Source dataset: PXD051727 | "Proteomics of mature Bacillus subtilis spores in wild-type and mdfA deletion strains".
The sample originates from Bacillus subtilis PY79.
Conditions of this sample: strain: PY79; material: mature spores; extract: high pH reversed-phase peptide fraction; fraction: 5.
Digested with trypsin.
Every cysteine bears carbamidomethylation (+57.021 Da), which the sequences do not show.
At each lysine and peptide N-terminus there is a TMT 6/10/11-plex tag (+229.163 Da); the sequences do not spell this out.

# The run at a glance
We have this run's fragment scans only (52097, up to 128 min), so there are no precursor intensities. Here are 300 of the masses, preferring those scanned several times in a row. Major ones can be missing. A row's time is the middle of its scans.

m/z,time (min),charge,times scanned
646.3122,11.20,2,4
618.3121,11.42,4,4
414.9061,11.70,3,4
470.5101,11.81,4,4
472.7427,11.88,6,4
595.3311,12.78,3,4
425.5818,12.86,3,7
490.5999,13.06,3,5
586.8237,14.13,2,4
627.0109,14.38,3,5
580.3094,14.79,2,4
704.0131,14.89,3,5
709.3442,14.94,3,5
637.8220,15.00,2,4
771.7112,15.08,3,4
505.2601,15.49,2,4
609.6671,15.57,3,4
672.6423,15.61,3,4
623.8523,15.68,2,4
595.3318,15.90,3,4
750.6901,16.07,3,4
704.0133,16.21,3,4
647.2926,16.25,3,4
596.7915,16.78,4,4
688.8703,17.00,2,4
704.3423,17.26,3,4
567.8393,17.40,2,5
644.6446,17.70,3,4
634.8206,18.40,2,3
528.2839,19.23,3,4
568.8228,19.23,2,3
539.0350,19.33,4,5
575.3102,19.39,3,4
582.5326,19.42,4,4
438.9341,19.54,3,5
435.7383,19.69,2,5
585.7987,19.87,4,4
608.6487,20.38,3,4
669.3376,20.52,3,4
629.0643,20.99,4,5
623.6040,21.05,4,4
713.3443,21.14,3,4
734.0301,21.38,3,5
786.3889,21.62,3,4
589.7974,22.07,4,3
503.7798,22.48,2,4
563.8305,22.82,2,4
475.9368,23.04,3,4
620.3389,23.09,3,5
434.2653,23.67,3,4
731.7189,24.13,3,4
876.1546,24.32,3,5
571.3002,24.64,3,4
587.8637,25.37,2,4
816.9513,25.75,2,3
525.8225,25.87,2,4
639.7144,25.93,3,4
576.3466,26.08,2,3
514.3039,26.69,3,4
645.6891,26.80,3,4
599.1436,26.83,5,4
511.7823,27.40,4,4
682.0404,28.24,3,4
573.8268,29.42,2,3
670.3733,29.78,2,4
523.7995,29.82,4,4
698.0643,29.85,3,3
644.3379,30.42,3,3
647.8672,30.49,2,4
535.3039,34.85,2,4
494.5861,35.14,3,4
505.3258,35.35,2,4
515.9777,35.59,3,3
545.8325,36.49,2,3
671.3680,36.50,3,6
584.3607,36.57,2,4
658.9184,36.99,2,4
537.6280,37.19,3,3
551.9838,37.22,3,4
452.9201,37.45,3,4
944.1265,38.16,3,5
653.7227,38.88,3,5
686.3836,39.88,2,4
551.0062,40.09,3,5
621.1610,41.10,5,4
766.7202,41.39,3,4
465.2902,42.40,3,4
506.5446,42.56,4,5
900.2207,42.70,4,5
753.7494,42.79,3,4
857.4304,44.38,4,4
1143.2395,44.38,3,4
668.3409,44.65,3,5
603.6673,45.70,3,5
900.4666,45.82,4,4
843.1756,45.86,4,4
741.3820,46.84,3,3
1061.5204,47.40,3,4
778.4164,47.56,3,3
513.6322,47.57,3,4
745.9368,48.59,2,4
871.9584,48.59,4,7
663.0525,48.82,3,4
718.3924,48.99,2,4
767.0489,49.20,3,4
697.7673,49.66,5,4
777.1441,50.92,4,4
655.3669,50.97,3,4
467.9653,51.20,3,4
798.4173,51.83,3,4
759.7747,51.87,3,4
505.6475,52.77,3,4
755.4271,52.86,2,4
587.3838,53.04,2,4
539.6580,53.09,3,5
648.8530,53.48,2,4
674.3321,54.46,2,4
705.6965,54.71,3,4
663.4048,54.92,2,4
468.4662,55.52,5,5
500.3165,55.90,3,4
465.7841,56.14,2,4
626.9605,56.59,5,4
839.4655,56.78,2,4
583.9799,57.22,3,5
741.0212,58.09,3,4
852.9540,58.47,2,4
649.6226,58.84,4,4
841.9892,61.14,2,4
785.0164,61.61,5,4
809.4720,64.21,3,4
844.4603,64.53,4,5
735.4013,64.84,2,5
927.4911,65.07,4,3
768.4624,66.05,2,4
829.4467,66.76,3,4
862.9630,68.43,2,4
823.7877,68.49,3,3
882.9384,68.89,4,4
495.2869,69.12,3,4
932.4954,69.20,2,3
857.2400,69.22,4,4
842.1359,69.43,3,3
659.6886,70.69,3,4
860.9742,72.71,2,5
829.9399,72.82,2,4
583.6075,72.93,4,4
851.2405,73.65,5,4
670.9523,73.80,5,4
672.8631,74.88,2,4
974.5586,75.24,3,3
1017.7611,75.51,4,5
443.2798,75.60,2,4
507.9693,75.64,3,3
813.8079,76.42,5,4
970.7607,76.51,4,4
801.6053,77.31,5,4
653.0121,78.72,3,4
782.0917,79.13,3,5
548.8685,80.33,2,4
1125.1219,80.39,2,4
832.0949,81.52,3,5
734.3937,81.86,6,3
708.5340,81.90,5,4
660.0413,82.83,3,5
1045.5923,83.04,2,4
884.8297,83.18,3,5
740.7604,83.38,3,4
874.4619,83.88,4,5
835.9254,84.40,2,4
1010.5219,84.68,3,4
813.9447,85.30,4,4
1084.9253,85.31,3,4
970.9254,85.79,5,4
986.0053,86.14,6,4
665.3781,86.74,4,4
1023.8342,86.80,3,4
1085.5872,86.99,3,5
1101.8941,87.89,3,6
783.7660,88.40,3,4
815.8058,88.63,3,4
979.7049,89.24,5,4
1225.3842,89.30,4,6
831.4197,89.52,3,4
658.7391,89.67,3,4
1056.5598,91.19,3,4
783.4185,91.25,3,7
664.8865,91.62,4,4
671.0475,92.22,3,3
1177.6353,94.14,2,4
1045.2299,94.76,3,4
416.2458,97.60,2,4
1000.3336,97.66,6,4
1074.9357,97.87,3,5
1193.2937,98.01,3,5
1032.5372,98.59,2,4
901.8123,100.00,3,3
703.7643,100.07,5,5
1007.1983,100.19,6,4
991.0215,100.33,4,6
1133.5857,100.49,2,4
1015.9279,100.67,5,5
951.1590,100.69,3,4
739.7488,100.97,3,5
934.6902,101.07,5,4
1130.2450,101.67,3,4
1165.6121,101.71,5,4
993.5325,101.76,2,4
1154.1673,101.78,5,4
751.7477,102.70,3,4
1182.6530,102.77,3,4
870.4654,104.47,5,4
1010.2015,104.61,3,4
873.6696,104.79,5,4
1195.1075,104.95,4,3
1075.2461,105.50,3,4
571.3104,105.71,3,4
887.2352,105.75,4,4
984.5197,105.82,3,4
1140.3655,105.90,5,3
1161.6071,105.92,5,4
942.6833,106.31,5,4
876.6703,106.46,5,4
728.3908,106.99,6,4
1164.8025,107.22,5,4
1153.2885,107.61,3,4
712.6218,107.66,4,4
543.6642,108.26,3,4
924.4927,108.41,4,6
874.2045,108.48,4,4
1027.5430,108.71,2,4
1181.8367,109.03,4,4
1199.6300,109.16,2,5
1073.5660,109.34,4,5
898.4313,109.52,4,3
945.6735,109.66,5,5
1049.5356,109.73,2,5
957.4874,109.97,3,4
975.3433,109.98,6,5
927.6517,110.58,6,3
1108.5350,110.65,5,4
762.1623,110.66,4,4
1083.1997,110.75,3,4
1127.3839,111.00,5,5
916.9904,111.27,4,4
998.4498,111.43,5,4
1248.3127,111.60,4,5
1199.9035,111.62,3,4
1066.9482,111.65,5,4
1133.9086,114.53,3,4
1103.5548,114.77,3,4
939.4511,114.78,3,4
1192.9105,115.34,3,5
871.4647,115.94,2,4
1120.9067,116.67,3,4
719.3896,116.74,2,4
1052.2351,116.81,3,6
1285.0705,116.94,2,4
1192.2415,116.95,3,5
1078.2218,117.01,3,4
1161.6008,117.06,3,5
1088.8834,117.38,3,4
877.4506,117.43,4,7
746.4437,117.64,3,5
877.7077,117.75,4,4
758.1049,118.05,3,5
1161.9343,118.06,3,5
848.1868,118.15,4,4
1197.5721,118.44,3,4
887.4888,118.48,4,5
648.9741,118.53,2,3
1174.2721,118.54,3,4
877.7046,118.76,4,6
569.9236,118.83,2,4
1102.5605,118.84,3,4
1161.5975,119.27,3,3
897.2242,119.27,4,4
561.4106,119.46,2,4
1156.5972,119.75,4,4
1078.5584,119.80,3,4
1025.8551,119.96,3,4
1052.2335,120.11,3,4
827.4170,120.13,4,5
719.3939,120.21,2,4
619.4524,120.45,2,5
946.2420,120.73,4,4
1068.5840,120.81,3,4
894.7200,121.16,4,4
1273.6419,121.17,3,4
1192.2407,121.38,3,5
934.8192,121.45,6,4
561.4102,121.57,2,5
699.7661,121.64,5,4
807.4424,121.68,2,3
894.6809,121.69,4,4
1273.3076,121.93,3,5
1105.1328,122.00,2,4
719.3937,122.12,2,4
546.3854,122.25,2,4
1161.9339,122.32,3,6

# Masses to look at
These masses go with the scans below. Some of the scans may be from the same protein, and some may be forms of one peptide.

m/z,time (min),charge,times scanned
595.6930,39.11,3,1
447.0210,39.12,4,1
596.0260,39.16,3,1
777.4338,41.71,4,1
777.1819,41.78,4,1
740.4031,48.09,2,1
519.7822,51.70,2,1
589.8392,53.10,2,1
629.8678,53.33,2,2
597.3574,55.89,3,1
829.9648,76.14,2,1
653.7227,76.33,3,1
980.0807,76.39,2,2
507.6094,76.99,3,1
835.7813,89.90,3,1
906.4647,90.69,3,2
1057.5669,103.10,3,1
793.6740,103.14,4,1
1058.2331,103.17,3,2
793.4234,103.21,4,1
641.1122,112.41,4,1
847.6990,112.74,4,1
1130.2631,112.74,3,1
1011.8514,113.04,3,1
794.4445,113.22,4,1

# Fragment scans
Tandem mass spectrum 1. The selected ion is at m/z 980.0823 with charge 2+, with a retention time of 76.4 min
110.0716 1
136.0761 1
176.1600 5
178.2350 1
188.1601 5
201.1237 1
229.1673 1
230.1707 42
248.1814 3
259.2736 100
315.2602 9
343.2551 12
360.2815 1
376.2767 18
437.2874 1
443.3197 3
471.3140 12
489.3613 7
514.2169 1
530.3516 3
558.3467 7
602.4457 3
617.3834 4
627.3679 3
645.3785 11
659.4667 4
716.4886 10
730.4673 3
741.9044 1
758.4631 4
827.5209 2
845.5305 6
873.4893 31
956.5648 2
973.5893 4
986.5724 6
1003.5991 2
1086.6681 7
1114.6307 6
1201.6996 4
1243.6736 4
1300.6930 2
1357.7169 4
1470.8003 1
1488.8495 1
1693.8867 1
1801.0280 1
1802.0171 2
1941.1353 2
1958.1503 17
What each peak is: 376.2767 is y_1 +K, 489.3613 is y_2 +L, 602.4457 is y_3 +L, 659.4667 is y_4 +G, 716.4886 is y_5 +G, 845.5305 is y_6 +E, 973.5893 is y_7 +Q, 1086.6681 is y_8 +L, 1201.6996 is y_9 +D, 1488.8495 is y_12 +SSI, 343.2551 is b_1 +L, 471.3140 is b_2 +Q, 558.3467 is b_3 +S, 645.3785 is b_4 +S, 758.4631 is b_5 +I, 873.4893 is b_6 +D, 986.5724 is b_7 +L, 1114.6307 is b_8 +Q, 1243.6736 is b_9 +E, 1300.6930 is b_10 +G, 1357.7169 is b_11 +G, 1470.8003 is b_12 +L, 827.5209 is y_6-H2O, 956.5648 is y_7-NH3, 627.3679 is b_4-H2O, 315.2602 is a_1, 443.3197 is a_2, 530.3516 is a_3, 617.3834 is a_4, 730.4673 is a_5, 201.1237 is int(SI), 230.1707 is whole tag
Peptide candidates:
* LQSSIDLQEGGLLK (near certain)

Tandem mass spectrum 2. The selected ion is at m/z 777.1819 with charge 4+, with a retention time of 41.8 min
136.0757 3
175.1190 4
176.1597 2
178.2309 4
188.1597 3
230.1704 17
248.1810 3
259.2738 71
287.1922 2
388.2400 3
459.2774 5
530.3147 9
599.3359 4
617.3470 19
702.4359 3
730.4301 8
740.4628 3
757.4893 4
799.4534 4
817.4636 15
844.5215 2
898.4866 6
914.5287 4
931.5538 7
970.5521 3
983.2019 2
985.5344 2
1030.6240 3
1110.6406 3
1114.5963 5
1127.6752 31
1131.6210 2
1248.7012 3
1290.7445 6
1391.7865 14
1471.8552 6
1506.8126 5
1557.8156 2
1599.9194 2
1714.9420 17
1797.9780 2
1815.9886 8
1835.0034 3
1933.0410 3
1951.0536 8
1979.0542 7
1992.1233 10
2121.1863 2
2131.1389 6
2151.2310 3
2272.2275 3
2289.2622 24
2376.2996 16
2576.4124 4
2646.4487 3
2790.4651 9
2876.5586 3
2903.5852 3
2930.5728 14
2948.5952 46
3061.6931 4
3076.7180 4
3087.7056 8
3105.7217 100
What each peak is: 175.1190 is y_1 +R, 757.4893 is y_4 +PQK, 844.5215 is y_5 +S, 931.5538 is y_6 +S, 1030.6240 is y_7 +V, 1127.6752 is y_8 +P, 1290.7445 is y_9 +Y, 1391.7865 is y_10 +T, 1506.8126 is y_11 +D, 1992.1233 is y_13 +KQ, 2121.1863 is y_14 +E, 2289.2622 is y_16 +PA, 2376.2996 is y_17 +S, 2576.4124 is y_19 +SI, 287.1922 is b_1 +G, 388.2400 is b_2 +T, 459.2774 is b_3 +A, 530.3147 is b_4 +A, 617.3470 is b_5 +S, 730.4301 is b_6 +I, 817.4636 is b_7 +S, 1114.5963 is b_10 +PAE, 1471.8552 is b_11 +K, 1599.9194 is b_12 +Q, 1714.9420 is b_13 +D, 1815.9886 is b_14 +T, 1979.0542 is b_15 +Y, 740.4628 is y_4-NH3, 1110.6406 is y_8-NH3, 2272.2275 is y_16-NH3, 599.3359 is b_5-H2O, 799.4534 is b_7-H2O, 1797.9780 is b_14-H2O, 702.4359 is a_6, 1951.0536 is a_15, 3105.7217 is prec, 898.4866 is int(PAEKQD), 136.0757 is immonium Y, 230.1704 is whole tag
Peptide candidates:
* GTAASISPAEKQDTYPVSSPQKR (near certain)

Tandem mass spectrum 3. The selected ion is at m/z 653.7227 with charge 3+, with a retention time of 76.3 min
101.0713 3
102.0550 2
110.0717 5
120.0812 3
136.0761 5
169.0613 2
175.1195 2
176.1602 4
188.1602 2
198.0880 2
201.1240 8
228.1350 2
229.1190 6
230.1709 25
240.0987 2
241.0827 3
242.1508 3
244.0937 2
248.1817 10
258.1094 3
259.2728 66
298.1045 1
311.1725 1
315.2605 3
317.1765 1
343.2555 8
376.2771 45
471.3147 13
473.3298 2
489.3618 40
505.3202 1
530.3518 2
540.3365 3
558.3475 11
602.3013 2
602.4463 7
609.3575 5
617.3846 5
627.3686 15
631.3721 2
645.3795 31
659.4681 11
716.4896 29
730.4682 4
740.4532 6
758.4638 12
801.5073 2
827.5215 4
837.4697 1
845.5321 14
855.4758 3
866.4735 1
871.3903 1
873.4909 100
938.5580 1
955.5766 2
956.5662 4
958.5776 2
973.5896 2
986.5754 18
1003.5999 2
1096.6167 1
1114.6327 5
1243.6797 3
Same neutral mass as scan 1, in a different charge state and at about the same time. Shared peaks include scan 1's b_9, y_1, y_2, y_3, y_4, y_5, y_6 and y_7.
What each peak is: 376.2771 is y_1 +K, 489.3618 is y_2 +L, 602.4463 is y_3 +L, 659.4681 is y_4 +G, 716.4896 is y_5 +G, 845.5321 is y_6 +E, 973.5896 is y_7 +Q, 343.2555 is b_1 +L, 471.3147 is b_2 +Q, 558.3475 is b_3 +S, 645.3795 is b_4 +S, 758.4638 is b_5 +I, 873.4909 is b_6 +D, 986.5754 is b_7 +L, 1114.6327 is b_8 +Q, 1243.6797 is b_9 +E, 827.5215 is y_6-H2O, 955.5766 is y_7-H2O, 956.5662 is y_7-NH3, 540.3365 is b_3-H2O, 627.3686 is b_4-H2O, 740.4532 is b_5-H2O, 855.4758 is b_6-H2O, 1096.6167 is b_8-H2O, 315.2605 is a_1, 530.3518 is a_3, 617.3846 is a_4, 730.4682 is a_5, 958.5776 is a_7, 201.1240 is int(SI), 228.1350 is int(GGL), 229.1190 is int(ID), 240.0987 is int(QE-H2O), 242.1508 is int(LQ), 244.0937 is int(EGG), 258.1094 is int(QE), 101.0713 is immonium Q, 102.0550 is immonium E, 230.1709 is whole tag
Peptide candidates:
* LQSSIDLQEGGLLK (near certain)

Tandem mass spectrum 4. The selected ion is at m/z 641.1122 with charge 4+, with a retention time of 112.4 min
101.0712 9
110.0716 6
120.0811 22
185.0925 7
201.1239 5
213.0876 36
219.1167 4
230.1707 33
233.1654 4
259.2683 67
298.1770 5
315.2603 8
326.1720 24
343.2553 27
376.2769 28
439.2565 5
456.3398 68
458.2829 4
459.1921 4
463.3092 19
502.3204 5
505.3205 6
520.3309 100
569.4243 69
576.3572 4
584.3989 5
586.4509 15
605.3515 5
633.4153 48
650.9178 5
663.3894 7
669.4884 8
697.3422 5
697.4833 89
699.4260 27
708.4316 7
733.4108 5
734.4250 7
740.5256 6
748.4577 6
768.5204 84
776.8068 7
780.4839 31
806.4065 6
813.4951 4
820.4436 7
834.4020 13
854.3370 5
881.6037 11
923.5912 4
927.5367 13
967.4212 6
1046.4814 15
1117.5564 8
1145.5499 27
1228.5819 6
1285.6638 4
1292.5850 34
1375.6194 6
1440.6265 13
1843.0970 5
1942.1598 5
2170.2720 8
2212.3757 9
What each peak is: 376.2769 is y_1 +K, 505.3205 is y_2 +E, 576.3572 is y_3 +A, 663.3894 is y_4 +S, 734.4250 is y_5 +A, 458.2829 is b_2 +DL, 605.3515 is b_3 +F, 733.4108 is b_4 +Q, 820.4436 is b_5 +S, 1285.6638 is b_10-H2O, 101.0712 is immonium Q, 120.0811 is immonium F, 230.1707 is whole tag
Peptide candidates:
* DLFQSPTVEGLAQVIASAEK (very likely)

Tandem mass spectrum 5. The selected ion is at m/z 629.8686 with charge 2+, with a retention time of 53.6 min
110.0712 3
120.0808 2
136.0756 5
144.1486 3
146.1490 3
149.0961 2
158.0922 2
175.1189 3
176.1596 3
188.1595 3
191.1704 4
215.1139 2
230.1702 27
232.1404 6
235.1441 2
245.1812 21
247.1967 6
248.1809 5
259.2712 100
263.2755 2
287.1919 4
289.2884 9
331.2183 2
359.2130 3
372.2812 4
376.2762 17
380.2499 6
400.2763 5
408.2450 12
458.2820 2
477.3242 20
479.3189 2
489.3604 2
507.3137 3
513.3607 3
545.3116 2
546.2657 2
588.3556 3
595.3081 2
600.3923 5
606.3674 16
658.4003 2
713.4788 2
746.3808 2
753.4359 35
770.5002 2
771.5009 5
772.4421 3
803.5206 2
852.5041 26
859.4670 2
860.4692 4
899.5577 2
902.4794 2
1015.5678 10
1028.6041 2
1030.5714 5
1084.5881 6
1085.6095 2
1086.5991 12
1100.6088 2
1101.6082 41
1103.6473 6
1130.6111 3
What each peak is: 175.1189 is y_1 +R, 232.1404 is y_2 +G, 546.2657 is y_6, 746.3808 is y_8 +SL, 859.4670 is y_9 +L, 287.1919 is b_1 +G, 400.2763 is b_2 +I, 513.3607 is b_3 +L, 600.3923 is b_4 +S, 713.4788 is b_5 +L, 770.5002 is b_6 +G, 158.0922 is y_1-NH3, 215.1139 is y_2-NH3, 372.2812 is a_2, 230.1702 is whole tag
Peptide candidates:
* GILSLGAGEGR (very likely)

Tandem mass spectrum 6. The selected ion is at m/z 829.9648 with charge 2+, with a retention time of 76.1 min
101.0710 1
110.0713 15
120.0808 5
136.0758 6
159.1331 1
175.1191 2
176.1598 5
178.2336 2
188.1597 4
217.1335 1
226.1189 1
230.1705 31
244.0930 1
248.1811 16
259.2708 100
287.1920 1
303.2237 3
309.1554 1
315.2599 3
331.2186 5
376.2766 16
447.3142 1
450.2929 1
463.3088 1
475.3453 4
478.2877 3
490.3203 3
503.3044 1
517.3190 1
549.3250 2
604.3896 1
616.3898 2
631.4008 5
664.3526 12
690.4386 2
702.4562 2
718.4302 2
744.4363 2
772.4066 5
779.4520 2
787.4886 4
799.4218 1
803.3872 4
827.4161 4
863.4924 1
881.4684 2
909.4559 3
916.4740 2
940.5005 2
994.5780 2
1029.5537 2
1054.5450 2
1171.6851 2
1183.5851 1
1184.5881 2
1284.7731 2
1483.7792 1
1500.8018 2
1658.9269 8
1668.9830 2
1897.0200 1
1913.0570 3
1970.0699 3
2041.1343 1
What each peak is: 376.2766 is y_1 +K, 475.3453 is y_2 +V, 604.3896 is y_3 +E, 718.4302 is y_4 +N, 994.5780 is y_6 +YL, 331.2186 is b_1 +T, 478.2877 is b_2 +F, 549.3250 is b_3 +A, 664.3526 is b_4 +D, 827.4161 is b_5 +Y, 940.5005 is b_6 +L, 1054.5450 is b_7 +N, 1183.5851 is b_8 +E, 303.2237 is a_1, 450.2929 is a_2, 799.4218 is a_5, 120.0808 is immonium F, 136.0758 is immonium Y, 230.1705 is whole tag, 1184.5881 is b_8 isotope
Peptide candidates:
* TFADYLNEVK at M+1 (near certain)

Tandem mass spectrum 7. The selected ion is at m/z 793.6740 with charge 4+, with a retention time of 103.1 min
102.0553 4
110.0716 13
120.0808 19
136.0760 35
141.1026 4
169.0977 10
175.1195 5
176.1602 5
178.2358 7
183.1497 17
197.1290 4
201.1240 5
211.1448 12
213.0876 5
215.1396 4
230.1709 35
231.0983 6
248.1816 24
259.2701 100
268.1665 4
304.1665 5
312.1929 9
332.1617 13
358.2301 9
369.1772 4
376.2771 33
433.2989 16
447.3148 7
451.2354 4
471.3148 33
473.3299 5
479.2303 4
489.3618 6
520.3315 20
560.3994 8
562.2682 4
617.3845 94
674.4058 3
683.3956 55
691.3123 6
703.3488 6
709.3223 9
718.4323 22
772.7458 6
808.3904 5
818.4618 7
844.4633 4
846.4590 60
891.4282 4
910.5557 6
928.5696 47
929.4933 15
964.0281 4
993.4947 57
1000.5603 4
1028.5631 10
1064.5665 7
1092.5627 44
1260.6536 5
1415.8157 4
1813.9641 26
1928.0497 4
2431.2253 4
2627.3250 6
What each peak is: 376.2771 is y_1 +K, 433.2989 is y_2 +G, 520.3315 is y_3 +S, 617.3845 is y_4 +P, 718.4323 is y_5 +T, 928.5696 is y_7 +PL, 358.2301 is b_1 +Q, 471.3148 is b_2 +L, 683.3956 is b_4 +PD, 846.4590 is b_5 +Y, 993.4947 is b_6 +M[+15.9949], 1092.5627 is b_7 +V, 1260.6536 is b_9 +PA, 910.5557 is y_7-H2O, 929.4933 is b_6-CH4SO, 1028.5631 is b_7-CH4SO, 818.4618 is a_5, 1064.5665 is a_7, 141.1026 is int(PA-CO), 169.0977 is int(PA), 183.1497 is int(LP-CO), 197.1290 is int(VP), 201.1240 is int(VT), 211.1448 is int(LP), 213.0876 is int(PD), 215.1396 is int(LT), 231.0983 is int(TE), 268.1665 is int(VPA), 312.1929 is int(PLT), 332.1617 is int(PAY), 479.2303 is int(PAYF), 709.3223 is int(PAYFTE), 102.0553 is immonium E, 120.0808 is immonium F, 136.0760 is immonium Y, 230.1709 is whole tag
Peptide candidates:
* QLPDYM[+15.9949]VPAYFTEVTEIPLTPSGK at M+1 (near certain)

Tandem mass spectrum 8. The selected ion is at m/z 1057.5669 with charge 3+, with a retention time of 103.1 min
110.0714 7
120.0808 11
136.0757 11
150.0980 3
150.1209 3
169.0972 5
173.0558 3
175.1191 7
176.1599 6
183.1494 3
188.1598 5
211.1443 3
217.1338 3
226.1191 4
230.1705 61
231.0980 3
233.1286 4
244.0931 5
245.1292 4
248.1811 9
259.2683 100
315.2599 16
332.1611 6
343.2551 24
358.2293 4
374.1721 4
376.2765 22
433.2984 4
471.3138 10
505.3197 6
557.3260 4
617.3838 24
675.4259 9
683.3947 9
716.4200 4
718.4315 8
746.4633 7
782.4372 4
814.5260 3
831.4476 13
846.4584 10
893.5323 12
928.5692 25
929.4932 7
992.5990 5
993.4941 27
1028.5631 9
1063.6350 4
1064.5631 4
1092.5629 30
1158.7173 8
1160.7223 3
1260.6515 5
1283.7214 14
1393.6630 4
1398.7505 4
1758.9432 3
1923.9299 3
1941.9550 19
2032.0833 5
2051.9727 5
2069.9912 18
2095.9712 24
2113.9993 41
What each peak is: 376.2765 is y_1 +K, 433.2984 is y_2 +G, 617.3838 is y_4 +PS, 718.4315 is y_5 +T, 928.5692 is y_7 +PL, 358.2293 is b_1 +Q, 471.3138 is b_2 +L, 683.3947 is b_4 +PD, 846.4584 is b_5 +Y, 993.4941 is b_6 +M[+15.9949], 1092.5629 is b_7 +V, 1260.6515 is b_9 +PA, 929.4932 is b_6-CH4SO, 1028.5631 is b_7-CH4SO, 1064.5631 is a_7, 332.1611 is int(PAY), 120.0808 is immonium F, 136.0757 is immonium Y, 230.1705 is whole tag
Peptide candidates:
* QLPDYM[+15.9949]VPAYFTEVTEIPLTPSGK (near certain)

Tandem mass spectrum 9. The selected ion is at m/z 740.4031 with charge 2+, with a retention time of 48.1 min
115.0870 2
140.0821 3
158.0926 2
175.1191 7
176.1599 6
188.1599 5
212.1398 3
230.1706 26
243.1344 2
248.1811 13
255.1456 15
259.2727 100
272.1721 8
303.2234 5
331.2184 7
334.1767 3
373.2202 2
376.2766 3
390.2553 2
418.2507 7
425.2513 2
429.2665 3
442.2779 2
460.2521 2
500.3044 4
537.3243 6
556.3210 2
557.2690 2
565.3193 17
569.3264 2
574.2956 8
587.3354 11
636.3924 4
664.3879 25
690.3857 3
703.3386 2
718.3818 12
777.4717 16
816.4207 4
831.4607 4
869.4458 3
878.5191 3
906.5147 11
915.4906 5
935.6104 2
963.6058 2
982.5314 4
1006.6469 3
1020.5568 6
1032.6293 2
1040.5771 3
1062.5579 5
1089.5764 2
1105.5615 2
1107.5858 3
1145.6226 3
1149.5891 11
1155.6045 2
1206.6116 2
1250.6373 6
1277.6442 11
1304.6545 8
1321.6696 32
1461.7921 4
What each peak is: 175.1191 is y_1 +R, 272.1721 is y_2 +P, 373.2202 is y_3 +T, 460.2521 is y_4 +S, 574.2956 is y_5 +N, 703.3386 is y_6 +E, 816.4207 is y_7 +L, 915.4906 is y_8 +V, 1062.5579 is y_9 +F, 1149.5891 is y_10 +S, 331.2184 is b_1 +T, 418.2507 is b_2 +S, 565.3193 is b_3 +F, 664.3879 is b_4 +V, 777.4717 is b_5 +L, 906.5147 is b_6 +E, 1020.5568 is b_7 +N, 1107.5858 is b_8 +S, 158.0926 is y_1-NH3, 255.1456 is y_2-NH3, 557.2690 is y_5-NH3, 1089.5764 is b_8-H2O, 303.2234 is a_1, 390.2553 is a_2, 537.3243 is a_3, 636.3924 is a_4, 878.5191 is a_6, 334.1767 is int(SFV), 230.1706 is whole tag
Peptide candidates:
* TSFVLENSTPR (near certain)

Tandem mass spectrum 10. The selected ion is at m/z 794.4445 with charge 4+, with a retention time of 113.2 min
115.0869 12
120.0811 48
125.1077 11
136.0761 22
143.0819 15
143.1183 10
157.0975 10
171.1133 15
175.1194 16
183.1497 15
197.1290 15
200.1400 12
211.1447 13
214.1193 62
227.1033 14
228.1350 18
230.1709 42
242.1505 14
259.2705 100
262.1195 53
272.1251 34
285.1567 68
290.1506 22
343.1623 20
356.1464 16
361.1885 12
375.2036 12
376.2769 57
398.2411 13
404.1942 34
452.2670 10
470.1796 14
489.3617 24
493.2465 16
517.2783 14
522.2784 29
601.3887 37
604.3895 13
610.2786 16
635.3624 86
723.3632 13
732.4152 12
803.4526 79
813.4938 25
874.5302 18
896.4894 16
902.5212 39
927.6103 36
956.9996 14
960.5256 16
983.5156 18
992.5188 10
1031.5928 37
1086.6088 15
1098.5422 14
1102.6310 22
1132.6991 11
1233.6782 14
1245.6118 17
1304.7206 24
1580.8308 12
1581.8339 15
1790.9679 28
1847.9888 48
What each peak is: 376.2769 is y_1 +K, 601.3887 is y_3 +PQ, 813.4938 is b_5, 1031.5928 is b_7 +FA, 1102.6310 is b_8 +A, 896.4894 is y_14-H2O 2+, 120.0811 is immonium F, 136.0761 is immonium Y, 230.1709 is whole tag
Peptide candidates:
* ILLEDFAAVYTQLEQGNEPVLPQK at M+1 (toss-up)

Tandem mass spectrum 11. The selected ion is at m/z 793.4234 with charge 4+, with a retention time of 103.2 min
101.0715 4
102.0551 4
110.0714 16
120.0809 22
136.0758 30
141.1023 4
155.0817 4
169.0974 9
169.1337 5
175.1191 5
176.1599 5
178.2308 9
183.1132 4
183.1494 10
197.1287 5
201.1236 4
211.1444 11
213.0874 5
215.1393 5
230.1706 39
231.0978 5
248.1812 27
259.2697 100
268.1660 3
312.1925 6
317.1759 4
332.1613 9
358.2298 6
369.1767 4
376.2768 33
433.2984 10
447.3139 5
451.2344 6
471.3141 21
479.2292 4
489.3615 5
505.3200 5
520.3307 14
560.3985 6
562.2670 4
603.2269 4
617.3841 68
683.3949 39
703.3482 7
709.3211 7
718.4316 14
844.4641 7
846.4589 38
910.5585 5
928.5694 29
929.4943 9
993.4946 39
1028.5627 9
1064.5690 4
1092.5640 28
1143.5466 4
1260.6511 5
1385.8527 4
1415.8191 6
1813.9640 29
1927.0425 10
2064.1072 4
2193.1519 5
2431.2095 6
The same neutral mass as scan 8, at another charge and at about the same time. The peaks in common include scan 8's b_6, b_7, b_9, y_1, y_2, y_4, y_5 and y_7.
What each peak is: 376.2768 is y_1 +K, 433.2984 is y_2 +G, 520.3307 is y_3 +S, 617.3841 is y_4 +P, 718.4316 is y_5 +T, 928.5694 is y_7 +PL, 358.2298 is b_1 +Q, 471.3141 is b_2 +L, 683.3949 is b_4 +PD, 846.4589 is b_5 +Y, 993.4946 is b_6 +M[+15.9949], 1092.5640 is b_7 +V, 1260.6511 is b_9 +PA, 910.5585 is y_7-H2O, 929.4943 is b_6-CH4SO, 1028.5627 is b_7-CH4SO, 1064.5690 is a_7, 141.1023 is int(PA-CO), 169.0974 is int(PA), 169.1337 is int(VP-CO), 183.1132 is int(VT-H2O), 183.1494 is int(LP-CO), 197.1287 is int(VP), 201.1236 is int(VT), 211.1444 is int(LP), 213.0874 is int(PD), 215.1393 is int(LT), 231.0978 is int(TE), 268.1660 is int(VPA), 312.1925 is int(PLT), 332.1613 is int(PAY), 479.2292 is int(PAYF), 709.3211 is int(PAYFTE), 101.0715 is immonium Q, 102.0551 is immonium E, 120.0809 is immonium F, 136.0758 is immonium Y, 230.1706 is whole tag
Peptide candidates:
* QLPDYM[+15.9949]VPAYFTEVTEIPLTPSGK (near certain)

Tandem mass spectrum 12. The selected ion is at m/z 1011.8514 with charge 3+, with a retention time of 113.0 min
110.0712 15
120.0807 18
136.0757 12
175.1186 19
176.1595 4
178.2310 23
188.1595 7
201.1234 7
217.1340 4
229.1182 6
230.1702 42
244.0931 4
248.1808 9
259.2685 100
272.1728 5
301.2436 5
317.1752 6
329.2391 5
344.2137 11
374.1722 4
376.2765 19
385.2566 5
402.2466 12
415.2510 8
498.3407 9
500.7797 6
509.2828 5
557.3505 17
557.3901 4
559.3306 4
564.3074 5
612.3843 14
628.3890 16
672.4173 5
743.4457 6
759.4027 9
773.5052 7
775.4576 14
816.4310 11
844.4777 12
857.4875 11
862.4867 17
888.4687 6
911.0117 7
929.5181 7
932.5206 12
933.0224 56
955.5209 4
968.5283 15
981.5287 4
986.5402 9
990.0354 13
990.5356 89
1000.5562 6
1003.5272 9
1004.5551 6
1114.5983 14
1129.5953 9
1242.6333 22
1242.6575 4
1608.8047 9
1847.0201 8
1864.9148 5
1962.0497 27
What each peak is: 175.1186 is y_1 +R, 272.1728 is y_2 +P, 385.2566 is y_3 +I, 612.3843 is y_5 +LN, 955.5209 is y_8 +VED, 329.2391 is b_1 +V, 557.3505 is b_3 +LD, 628.3890 is b_4 +A, 775.4576 is b_5 +F, 862.4867 is b_6 +S, 564.3074 is b_8 2+ +HQ, 1242.6333 is b_9 +D, 844.4777 is b_6-H2O, 981.5287 is b_7-H2O, 301.2436 is a_1, 374.1722 is int(PFE), 110.0712 is immonium H, 120.0807 is immonium F, 136.0757 is immonium Y, 230.1702 is whole tag
Peptide candidates:
* VLDAFSHQDYPFEWLVEDLNIPR at M+1 (near certain)

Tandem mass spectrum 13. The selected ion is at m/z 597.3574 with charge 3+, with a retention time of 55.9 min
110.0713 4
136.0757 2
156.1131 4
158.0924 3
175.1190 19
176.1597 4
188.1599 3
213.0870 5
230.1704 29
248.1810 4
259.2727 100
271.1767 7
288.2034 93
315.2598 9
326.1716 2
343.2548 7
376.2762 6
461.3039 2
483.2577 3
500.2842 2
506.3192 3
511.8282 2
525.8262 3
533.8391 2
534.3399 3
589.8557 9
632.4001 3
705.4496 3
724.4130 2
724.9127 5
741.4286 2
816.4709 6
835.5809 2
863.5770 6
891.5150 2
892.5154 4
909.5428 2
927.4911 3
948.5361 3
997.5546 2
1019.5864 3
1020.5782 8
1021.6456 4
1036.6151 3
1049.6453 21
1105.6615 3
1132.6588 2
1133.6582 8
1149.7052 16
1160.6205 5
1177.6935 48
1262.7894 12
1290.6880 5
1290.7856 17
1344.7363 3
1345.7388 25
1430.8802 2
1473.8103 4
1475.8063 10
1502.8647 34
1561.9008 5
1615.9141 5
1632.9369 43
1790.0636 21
What each peak is: 175.1190 is y_1 +R, 288.2034 is y_2 +L, 500.2842 is y_4 +PD, 741.4286 is y_6 +QL, 927.4911 is y_8 +GE, 724.4130 is y_10 2+ +YK, 343.2548 is b_1 +I, 506.3192 is b_2 +Y, 863.5770 is b_3 +K, 1049.6453 is b_5 +GE, 1177.6935 is b_6 +Q, 1290.7856 is b_7 +L, 1502.8647 is b_9 +PD, 158.0924 is y_1-NH3, 271.1767 is y_2-NH3, 483.2577 is y_4-NH3, 315.2598 is a_1, 835.5809 is a_3, 1021.6456 is a_5, 1149.7052 is a_6, 1262.7894 is a_7, 1790.0636 is prec, 213.0870 is int(PD), 326.1716 is int(LPD), 136.0757 is immonium Y, 230.1704 is whole tag
Peptide candidates:
* IYKGEQLPDLR (near certain)

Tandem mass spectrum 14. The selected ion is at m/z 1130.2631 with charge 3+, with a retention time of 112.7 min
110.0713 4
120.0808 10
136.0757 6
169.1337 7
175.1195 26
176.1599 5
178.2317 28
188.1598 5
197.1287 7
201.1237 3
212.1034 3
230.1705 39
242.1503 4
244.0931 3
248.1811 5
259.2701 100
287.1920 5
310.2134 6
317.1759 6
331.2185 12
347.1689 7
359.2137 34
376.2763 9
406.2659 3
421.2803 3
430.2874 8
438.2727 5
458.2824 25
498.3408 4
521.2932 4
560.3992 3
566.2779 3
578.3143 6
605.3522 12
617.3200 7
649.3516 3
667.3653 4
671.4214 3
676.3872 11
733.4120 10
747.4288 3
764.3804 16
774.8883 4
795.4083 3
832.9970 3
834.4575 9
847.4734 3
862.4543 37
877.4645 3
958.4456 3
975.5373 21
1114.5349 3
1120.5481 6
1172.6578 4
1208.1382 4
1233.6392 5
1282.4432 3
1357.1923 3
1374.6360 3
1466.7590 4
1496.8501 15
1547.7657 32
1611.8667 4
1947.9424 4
What each peak is: 175.1195 is y_1 +R, 347.1689 is y_3 +GD, 566.2779 is y_10 2+, 1547.7657 is y_13 +YPR, 359.2137 is b_1 +E, 458.2824 is b_2 +V, 605.3522 is b_3 +F, 676.3872 is b_4 +A, 733.4120 is b_5 +G, 862.4543 is b_6 +E, 975.5373 is b_7 +L, 331.2185 is a_1, 430.2874 is a_2, 834.4575 is a_6, 310.2134 is int(LPV), 438.2727 is int(PVLQ), 120.0808 is immonium F, 136.0757 is immonium Y, 230.1705 is whole tag
Peptide candidates:
* EVFAGELPVLQLLSDYPRPPVQSFEGDR at M+1 (likely)
* EVFAGELPVLQ[+0.9840]LLSDYPRPPVQSFEGDR (long shot)
The 1 Da shift has two readings: isotope or deamidation.

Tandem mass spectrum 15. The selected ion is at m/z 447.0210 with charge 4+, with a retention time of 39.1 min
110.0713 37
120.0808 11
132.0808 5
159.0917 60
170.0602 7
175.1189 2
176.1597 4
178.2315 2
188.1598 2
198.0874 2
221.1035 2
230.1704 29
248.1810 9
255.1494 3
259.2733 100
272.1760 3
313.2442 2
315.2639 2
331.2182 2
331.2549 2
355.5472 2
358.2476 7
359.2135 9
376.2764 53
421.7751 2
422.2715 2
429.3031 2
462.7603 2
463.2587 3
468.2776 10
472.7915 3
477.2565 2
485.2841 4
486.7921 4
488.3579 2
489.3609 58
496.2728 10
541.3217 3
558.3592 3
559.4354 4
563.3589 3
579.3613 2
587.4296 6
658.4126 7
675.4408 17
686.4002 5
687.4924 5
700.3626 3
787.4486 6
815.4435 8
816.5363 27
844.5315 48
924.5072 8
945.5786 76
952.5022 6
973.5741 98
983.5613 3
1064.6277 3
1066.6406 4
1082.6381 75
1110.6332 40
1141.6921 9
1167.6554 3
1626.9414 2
What each peak is: 376.2764 is y_1 +K, 489.3609 is y_2 +L, 675.4408 is y_3 +W, 587.4296 is b_1 +K, 358.2476 is b_2 2+ +Q, 844.5315 is b_3 +E, 973.5741 is b_4 +E, 1110.6332 is b_5 +H, 658.4126 is y_3-NH3, 462.7603 is y_5-NH3 2+, 559.4354 is a_1, 687.4924 is a_2, 816.5363 is a_3, 945.5786 is a_4, 1082.6381 is a_5, 110.0713 is immonium H, 159.0917 is immonium W, 230.1704 is whole tag
Peptide candidates:
* KQEEHWLK (near certain)

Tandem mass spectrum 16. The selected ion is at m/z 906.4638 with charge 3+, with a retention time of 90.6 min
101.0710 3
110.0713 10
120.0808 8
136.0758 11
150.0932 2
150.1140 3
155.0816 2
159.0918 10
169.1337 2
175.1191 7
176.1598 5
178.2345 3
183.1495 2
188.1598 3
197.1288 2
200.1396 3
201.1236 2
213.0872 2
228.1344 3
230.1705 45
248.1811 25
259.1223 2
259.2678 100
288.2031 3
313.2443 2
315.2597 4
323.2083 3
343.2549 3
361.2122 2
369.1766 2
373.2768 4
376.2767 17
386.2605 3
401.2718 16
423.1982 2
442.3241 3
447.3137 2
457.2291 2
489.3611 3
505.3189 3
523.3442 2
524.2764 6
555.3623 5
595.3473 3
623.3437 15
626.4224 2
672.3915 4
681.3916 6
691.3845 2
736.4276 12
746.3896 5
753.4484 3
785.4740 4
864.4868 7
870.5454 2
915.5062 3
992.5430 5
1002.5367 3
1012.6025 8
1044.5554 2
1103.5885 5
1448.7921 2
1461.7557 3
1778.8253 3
What each peak is: 175.1191 is y_1 +R, 288.2031 is y_2 +L, 555.3623 is y_5 +PAV, 361.2122 is b_1 +M, 524.2764 is b_2 +Y, 623.3437 is b_3 +V, 736.4276 is b_4 +L, 864.4868 is b_5 +Q, 992.5430 is b_6 +Q, 915.5062 is y_8-CH4SO, 1002.5367 is y_9-CH4SO, 1103.5885 is y_10-CH4SO, 595.3473 is a_3, 101.0710 is immonium Q, 136.0758 is immonium Y, 230.1705 is whole tag
Peptide candidates:
* MYVLQQLEDAQTSYNM[+15.9949]PAVLR at M+2 (very likely)

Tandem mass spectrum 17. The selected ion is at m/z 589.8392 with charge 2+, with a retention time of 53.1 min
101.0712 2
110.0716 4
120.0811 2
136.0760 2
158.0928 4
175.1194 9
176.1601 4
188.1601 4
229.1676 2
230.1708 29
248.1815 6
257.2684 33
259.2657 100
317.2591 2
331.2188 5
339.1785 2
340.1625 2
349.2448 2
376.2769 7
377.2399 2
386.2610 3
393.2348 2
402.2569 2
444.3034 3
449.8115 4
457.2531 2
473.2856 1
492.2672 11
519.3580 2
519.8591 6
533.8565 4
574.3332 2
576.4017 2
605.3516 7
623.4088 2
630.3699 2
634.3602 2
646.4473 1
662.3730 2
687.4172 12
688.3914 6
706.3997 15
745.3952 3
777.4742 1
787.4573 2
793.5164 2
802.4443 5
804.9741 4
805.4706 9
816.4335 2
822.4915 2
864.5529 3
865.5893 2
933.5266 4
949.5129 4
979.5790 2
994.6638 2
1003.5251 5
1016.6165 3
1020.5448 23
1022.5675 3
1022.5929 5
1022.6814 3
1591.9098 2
What each peak is: 175.1194 is y_1 +R, 473.2856 is y_4 +VQA, 574.3332 is y_5 +T, 687.4172 is y_6 +L, 802.4443 is y_7 +D, 377.2399 is b_1 +F, 492.2672 is b_2 +D, 605.3516 is b_3 +L, 706.3997 is b_4 +T, 805.4706 is b_5 +V, 933.5266 is b_6 +Q, 158.0928 is y_1-NH3, 688.3914 is b_4-H2O, 787.4573 is b_5-H2O, 349.2448 is a_1, 777.4742 is a_5, 101.0712 is immonium Q, 120.0811 is immonium F, 230.1708 is whole tag
Peptide candidates:
* FDLTVQAR (near certain)

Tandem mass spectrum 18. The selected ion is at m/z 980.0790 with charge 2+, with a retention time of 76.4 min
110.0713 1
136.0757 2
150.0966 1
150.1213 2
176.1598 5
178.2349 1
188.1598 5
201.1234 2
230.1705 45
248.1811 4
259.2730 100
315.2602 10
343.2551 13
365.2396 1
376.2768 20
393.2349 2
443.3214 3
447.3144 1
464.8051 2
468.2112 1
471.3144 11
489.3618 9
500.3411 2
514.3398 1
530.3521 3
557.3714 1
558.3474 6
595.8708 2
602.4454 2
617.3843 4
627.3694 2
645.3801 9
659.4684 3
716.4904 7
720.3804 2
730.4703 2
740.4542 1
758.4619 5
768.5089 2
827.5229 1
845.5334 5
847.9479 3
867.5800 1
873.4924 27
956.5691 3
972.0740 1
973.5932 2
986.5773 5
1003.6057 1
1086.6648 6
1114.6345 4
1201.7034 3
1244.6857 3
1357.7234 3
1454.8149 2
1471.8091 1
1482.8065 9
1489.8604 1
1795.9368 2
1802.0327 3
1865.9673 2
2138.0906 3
The same neutral mass as scan 3, in a different charge state and at about the same time. Recurring here: that scan's b_8, y_1, y_2, y_3, y_4, y_5, y_6 and y_7.
What each peak is: 376.2768 is y_1 +K, 489.3618 is y_2 +L, 602.4454 is y_3 +L, 659.4684 is y_4 +G, 716.4904 is y_5 +G, 845.5334 is y_6 +E, 973.5932 is y_7 +Q, 1201.7034 is y_9 +DL, 343.2551 is b_1 +L, 471.3144 is b_2 +Q, 558.3474 is b_3 +S, 645.3801 is b_4 +S, 758.4619 is b_5 +I, 873.4924 is b_6 +D, 986.5773 is b_7 +L, 1114.6345 is b_8 +Q, 1357.7234 is b_11 +EGG, 827.5229 is y_6-H2O, 956.5691 is y_7-NH3, 627.3694 is b_4-H2O, 740.4542 is b_5-H2O, 315.2602 is a_1, 443.3214 is a_2, 530.3521 is a_3, 617.3843 is a_4, 730.4703 is a_5, 201.1234 is int(SI), 230.1705 is whole tag
Peptide candidates:
* LQSSIDLQEGGLLK (near certain)

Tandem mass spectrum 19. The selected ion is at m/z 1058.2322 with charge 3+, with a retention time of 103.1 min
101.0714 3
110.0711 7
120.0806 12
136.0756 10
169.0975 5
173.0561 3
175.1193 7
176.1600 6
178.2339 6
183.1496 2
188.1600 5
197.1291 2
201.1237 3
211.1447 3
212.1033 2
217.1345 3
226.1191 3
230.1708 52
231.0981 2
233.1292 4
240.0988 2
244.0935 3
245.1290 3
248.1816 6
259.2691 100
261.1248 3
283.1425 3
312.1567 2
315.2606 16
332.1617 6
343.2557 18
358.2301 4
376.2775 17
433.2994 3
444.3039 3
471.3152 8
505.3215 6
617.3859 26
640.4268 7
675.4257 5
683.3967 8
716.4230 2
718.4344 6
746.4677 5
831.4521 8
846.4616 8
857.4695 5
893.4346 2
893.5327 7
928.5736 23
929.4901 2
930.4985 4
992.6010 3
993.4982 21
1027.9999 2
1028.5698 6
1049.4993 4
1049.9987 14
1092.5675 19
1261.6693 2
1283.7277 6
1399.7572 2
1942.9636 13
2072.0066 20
What each peak is: 376.2775 is y_1 +K, 433.2994 is y_2 +G, 617.3859 is y_4 +PS, 718.4344 is y_5 +T, 928.5736 is y_7 +PL, 358.2301 is b_1 +Q, 471.3152 is b_2 +L, 683.3967 is b_4 +PD, 846.4616 is b_5 +Y, 993.4982 is b_6 +M[+15.9949], 1092.5675 is b_7 +V, 1028.5698 is b_7-CH4SO, 332.1617 is int(PAY), 101.0714 is immonium Q, 120.0806 is immonium F, 136.0756 is immonium Y, 230.1708 is whole tag
Peptide candidates:
* QLPDYM[+15.9949]VPAYFTEVTEIPLTPSGK at M+2 (very likely)

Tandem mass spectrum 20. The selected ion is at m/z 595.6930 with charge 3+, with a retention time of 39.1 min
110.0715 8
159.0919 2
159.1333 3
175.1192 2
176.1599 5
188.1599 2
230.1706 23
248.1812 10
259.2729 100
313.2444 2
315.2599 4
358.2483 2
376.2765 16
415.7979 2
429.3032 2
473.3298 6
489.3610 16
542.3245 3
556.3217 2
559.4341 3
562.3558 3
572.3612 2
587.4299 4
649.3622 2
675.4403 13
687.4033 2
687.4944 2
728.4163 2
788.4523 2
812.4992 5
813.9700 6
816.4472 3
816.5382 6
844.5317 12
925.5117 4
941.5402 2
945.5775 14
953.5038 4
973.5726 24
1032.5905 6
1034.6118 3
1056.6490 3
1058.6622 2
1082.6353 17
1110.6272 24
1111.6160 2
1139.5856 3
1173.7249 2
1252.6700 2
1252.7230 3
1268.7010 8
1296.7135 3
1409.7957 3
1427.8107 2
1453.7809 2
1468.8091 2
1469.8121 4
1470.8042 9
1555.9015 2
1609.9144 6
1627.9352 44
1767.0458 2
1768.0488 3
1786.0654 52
Same neutral mass as scan 15, in a different charge state and at about the same time. Recurring here: that scan's b_1, b_2 2+, b_3, b_4, b_5, y_1, y_2 and y_3.
What each peak is: 376.2765 is y_1 +K, 489.3610 is y_2 +L, 675.4403 is y_3 +W, 812.4992 is y_4 +H, 941.5402 is y_5 +E, 587.4299 is b_1 +K, 358.2483 is b_2 2+ +Q, 844.5317 is b_3 +E, 973.5726 is b_4 +E, 1110.6272 is b_5 +H, 1296.7135 is b_6 +W, 1409.7957 is b_7 +L, 559.4341 is a_1, 687.4944 is a_2, 816.5382 is a_3, 945.5775 is a_4, 1082.6353 is a_5, 110.0715 is immonium H, 159.0919 is immonium W, 230.1706 is whole tag
Peptide candidates:
* KQEEHWLK (near certain)

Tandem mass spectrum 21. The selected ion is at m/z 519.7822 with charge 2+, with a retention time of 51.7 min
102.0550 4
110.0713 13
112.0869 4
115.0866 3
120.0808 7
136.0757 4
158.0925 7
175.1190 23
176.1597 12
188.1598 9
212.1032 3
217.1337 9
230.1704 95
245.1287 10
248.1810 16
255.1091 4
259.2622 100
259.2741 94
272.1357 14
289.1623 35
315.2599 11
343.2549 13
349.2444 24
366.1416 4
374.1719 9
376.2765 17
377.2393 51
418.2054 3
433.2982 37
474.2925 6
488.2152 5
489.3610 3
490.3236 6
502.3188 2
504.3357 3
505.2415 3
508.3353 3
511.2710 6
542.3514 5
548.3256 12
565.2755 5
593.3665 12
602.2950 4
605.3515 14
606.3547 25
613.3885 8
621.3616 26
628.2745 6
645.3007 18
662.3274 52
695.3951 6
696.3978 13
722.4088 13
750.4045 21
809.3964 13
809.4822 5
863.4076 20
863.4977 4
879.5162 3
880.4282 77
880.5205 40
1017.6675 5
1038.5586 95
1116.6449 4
What each peak is: 175.1190 is y_1 +R, 418.2054 is y_4 +GGE, 565.2755 is y_5 +F, 343.2549 is b_1 +I, 474.2925 is b_2 +M, 621.3616 is b_3 +F, 158.0925 is y_1-NH3, 315.2599 is a_1, 593.3665 is a_3, 511.2710 is prec-NH3 2+, 1038.5586 is prec, 102.0550 is immonium E, 112.0869 is immonium R-NH3, 120.0808 is immonium F, 230.1704 is whole tag
Peptide candidates:
* IMFGGER (very likely)

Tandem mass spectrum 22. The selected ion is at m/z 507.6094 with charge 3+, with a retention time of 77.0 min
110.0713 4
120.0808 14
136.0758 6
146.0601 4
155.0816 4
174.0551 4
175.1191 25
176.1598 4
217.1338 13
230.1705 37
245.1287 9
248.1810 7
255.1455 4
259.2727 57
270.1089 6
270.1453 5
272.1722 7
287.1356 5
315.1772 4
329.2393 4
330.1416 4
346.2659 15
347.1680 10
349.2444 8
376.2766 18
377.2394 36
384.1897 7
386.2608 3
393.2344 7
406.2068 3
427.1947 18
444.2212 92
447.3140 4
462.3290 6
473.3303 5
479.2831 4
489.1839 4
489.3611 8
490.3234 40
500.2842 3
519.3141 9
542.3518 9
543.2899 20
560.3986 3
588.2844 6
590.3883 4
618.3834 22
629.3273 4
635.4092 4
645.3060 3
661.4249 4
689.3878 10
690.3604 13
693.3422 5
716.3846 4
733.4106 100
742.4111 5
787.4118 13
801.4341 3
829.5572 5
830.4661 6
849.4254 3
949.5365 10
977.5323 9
What each peak is: 175.1191 is y_1 +R, 347.1680 is y_3 +GD, 444.2212 is y_4 +P, 543.2899 is y_5 +V, 690.3604 is y_6 +F, 787.4118 is y_7 +P, 377.2394 is b_1 +F, 490.3234 is b_2 +L, 618.3834 is b_3 +Q, 733.4106 is b_4 +D, 830.4661 is b_5 +P, 977.5323 is b_6 +F, 330.1416 is y_3-NH3, 427.1947 is y_4-NH3, 716.3846 is b_4-NH3, 349.2444 is a_1, 462.3290 is a_2, 590.3883 is a_3, 949.5365 is a_6, 155.0816 is int(PG), 217.1338 is int(PF-CO), 245.1287 is int(PF), 270.1089 is int(PGD), 120.0808 is immonium F, 230.1705 is whole tag
Peptide candidates:
* FLQDPFVPGDR at M+1 (near certain)

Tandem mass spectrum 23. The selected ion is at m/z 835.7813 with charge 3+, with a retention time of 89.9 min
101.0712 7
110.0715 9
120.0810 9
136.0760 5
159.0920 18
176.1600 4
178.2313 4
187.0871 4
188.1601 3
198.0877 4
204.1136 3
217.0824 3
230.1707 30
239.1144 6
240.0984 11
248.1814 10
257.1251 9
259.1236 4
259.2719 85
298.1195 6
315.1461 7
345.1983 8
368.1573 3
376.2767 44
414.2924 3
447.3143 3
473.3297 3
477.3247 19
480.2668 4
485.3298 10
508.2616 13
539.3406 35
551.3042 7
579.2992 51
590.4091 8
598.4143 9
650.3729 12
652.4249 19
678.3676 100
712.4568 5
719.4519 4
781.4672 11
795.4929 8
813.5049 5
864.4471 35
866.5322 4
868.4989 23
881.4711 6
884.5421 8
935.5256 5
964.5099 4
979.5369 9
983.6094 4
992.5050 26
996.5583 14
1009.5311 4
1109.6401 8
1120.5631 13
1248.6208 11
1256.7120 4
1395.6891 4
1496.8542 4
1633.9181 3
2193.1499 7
What each peak is: 376.2767 is y_1 +K, 539.3406 is y_2 +Y, 652.4249 is y_3 +L, 781.4672 is y_4 +E, 868.4989 is y_5 +S, 996.5583 is y_6 +Q, 1109.6401 is y_7 +I, 1256.7120 is y_8 +F, 345.1983 is b_1 +D, 508.2616 is b_2 +Y, 579.2992 is b_3 +A, 678.3676 is b_4 +V, 864.4471 is b_5 +W, 992.5050 is b_6 +Q, 1120.5631 is b_7 +Q, 1248.6208 is b_8 +Q, 1395.6891 is b_9 +F, 979.5369 is y_6-NH3, 480.2668 is a_2, 551.3042 is a_3, 650.3729 is a_4, 964.5099 is a_6, 217.0824 is int(SE), 257.1251 is int(QQ), 315.1461 is int(WQ), 101.0712 is immonium Q, 120.0810 is immonium F, 136.0760 is immonium Y, 159.0920 is immonium W, 230.1707 is whole tag
Peptide candidates:
* DYAVWQQQFIQSELYK at M+1 (near certain)

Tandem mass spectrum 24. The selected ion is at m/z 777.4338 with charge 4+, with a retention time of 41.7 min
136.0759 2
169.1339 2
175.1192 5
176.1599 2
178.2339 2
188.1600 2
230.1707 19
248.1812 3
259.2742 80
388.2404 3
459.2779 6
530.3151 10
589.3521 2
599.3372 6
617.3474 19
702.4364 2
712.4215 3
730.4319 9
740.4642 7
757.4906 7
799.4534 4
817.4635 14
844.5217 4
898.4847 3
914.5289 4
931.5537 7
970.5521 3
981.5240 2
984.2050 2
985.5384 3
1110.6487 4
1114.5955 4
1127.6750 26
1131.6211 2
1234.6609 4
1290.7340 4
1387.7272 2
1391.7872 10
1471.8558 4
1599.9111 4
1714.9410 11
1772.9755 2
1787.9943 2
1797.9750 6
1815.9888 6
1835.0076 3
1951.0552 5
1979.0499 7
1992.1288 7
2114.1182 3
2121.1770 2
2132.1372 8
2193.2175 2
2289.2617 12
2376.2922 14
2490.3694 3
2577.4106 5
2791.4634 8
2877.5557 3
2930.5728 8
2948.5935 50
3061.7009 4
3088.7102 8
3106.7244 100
What each peak is: 175.1192 is y_1 +R, 757.4906 is y_4 +PQK, 844.5217 is y_5 +S, 931.5537 is y_6 +S, 1127.6750 is y_8 +PV, 1290.7340 is y_9 +Y, 1391.7872 is y_10 +T, 1992.1288 is y_13 +KQD, 2121.1770 is y_14 +E, 2289.2617 is y_16 +PA, 2376.2922 is y_17 +S, 388.2404 is b_2 +GT, 459.2779 is b_3 +A, 530.3151 is b_4 +A, 617.3474 is b_5 +S, 730.4319 is b_6 +I, 817.4635 is b_7 +S, 1114.5955 is b_10 +PAE, 1471.8558 is b_11 +K, 1599.9111 is b_12 +Q, 1714.9410 is b_13 +D, 1815.9888 is b_14 +T, 1979.0499 is b_15 +Y, 740.4642 is y_4-NH3, 1110.6487 is y_8-NH3, 599.3372 is b_5-H2O, 712.4215 is b_6-H2O, 799.4534 is b_7-H2O, 1797.9750 is b_14-H2O, 981.5240 is b_15-NH3 2+, 589.3521 is a_5, 702.4364 is a_6, 1787.9943 is a_14, 1951.0552 is a_15, 898.4847 is int(PAEKQD), 136.0759 is immonium Y, 230.1707 is whole tag
Peptide candidates:
* GTAASISPAEKQDTYPVSSPQKR at M+1 (near certain)

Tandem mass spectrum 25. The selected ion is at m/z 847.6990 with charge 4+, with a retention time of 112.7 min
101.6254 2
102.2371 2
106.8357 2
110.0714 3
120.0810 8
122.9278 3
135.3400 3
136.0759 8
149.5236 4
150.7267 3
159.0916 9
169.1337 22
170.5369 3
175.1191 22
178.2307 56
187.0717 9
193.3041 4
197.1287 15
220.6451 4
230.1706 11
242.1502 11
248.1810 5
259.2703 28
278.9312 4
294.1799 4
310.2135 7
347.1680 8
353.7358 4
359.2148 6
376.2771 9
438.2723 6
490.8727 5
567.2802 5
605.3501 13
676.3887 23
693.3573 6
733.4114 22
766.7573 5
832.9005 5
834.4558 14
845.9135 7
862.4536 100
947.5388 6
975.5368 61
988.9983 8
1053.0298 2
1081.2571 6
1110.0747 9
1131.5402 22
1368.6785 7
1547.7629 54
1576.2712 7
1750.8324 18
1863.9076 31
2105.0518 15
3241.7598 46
What each peak is: 175.1191 is y_1 +R, 347.1680 is y_3 +GD, 1131.5402 is y_10, 1547.7629 is y_13 +YPR, 359.2148 is b_1 +E, 605.3501 is b_3 +VF, 676.3887 is b_4 +A, 733.4114 is b_5 +G, 862.4536 is b_6 +E, 975.5368 is b_7 +L, 834.4558 is a_6, 947.5388 is a_7, 169.1337 is int(PV-CO), 187.0717 is int(GE), 197.1287 is int(PV), 242.1502 is int(LQ), 294.1799 is int(PPV), 310.2135 is int(LPV), 438.2723 is int(PVLQ), 120.0810 is immonium F, 136.0759 is immonium Y, 230.1706 is whole tag
Peptide candidates:
* EVFAGELPVLQLLSDYPRPPVQSFEGDR (very likely)

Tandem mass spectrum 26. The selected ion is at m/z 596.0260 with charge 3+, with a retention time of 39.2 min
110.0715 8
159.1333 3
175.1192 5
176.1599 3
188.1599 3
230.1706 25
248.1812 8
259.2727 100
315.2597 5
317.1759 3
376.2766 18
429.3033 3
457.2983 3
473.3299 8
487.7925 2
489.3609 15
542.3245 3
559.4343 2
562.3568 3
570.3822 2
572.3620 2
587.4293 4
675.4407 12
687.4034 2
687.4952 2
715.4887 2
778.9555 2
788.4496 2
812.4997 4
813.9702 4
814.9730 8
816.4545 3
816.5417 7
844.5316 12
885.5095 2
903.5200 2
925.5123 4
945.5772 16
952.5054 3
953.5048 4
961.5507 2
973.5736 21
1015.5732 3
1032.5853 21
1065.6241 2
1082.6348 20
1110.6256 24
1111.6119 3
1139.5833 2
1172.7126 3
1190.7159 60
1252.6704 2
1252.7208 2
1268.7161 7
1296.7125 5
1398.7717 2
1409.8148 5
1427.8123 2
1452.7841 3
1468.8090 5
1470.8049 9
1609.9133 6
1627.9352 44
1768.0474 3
What each peak is: 376.2766 is y_1 +K, 489.3609 is y_2 +L, 675.4407 is y_3 +W, 812.4997 is y_4 +H, 587.4293 is b_1 +K, 715.4887 is b_2 +Q, 844.5316 is b_3 +E, 973.5736 is b_4 +E, 1110.6256 is b_5 +H, 1296.7125 is b_6 +W, 559.4343 is a_1, 687.4952 is a_2, 816.5417 is a_3, 945.5772 is a_4, 1082.6348 is a_5, 1268.7161 is a_6, 110.0715 is immonium H, 230.1706 is whole tag
Peptide candidates:
* KQEEHWLK at M+1 (near certain)

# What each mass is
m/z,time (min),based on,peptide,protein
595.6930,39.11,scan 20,KQEEHWLK,srfAA
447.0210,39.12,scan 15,KQEEHWLK,srfAA
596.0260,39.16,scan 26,KQEEHWLK at M+1,srfAA
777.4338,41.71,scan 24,GTAASISPAEKQDTYPVSSPQKR at M+1,srfAA
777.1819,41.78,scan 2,GTAASISPAEKQDTYPVSSPQKR,srfAA
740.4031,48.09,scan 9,TSFVLENSTPR,srfAA
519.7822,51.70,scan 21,IMFGGER,srfAA
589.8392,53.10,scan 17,FDLTVQAR,srfAA
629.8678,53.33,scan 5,GILSLGAGEGR,srfAA
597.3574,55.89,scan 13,IYKGEQLPDLR,srfAA
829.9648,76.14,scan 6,TFADYLNEVK at M+1,srfAA
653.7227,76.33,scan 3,LQSSIDLQEGGLLK,srfAA
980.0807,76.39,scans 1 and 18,LQSSIDLQEGGLLK,srfAA
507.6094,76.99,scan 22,FLQDPFVPGDR at M+1,srfAA
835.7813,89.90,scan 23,DYAVWQQQFIQSELYK at M+1,srfAA
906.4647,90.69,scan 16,MYVLQQLEDAQTSYNM[+15.9949]PAVLR at M+2,srfAA
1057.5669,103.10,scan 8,QLPDYM[+15.9949]VPAYFTEVTEIPLTPSGK,srfAA
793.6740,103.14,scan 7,QLPDYM[+15.9949]VPAYFTEVTEIPLTPSGK at M+1,srfAA
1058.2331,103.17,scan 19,QLPDYM[+15.9949]VPAYFTEVTEIPLTPSGK at M+2,srfAA
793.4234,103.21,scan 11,QLPDYM[+15.9949]VPAYFTEVTEIPLTPSGK,srfAA
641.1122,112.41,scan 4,DLFQSPTVEGLAQVIASAEK,srfAA
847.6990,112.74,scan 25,EVFAGELPVLQLLSDYPRPPVQSFEGDR,srfAA
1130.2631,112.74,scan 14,EVFAGELPVLQLLSDYPRPPVQSFEGDR at M+1 (uncertain),srfAA
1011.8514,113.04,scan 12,VLDAFSHQDYPFEWLVEDLNIPR at M+1,srfAA
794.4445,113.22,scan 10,ILLEDFAAVYTQLEQGNEPVLPQK at M+1 (uncertain),"srfAA, if the peptide is right"

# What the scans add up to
- Scans 1, 2, 3, 4, 5, 6, 7, 8, 9, 11, 12, 13, 14, 15, 16, 17, 18, 19, 20, 21, 22, 23, 24, 25 and 26: 16 peptides of Surfactin synthase subunit 1 (srfAA, P27206). These scans cover residues 828-838, 927-950, 1117-1127, 1205-1215, 1242-1269, 1362-1384, 1425-1432, 1546-1556, 1766-1772, 2067-2130, 2259-2282, 2390-2399 and 3224-3237 of its 3587 residues. Scan 10 may belong here too.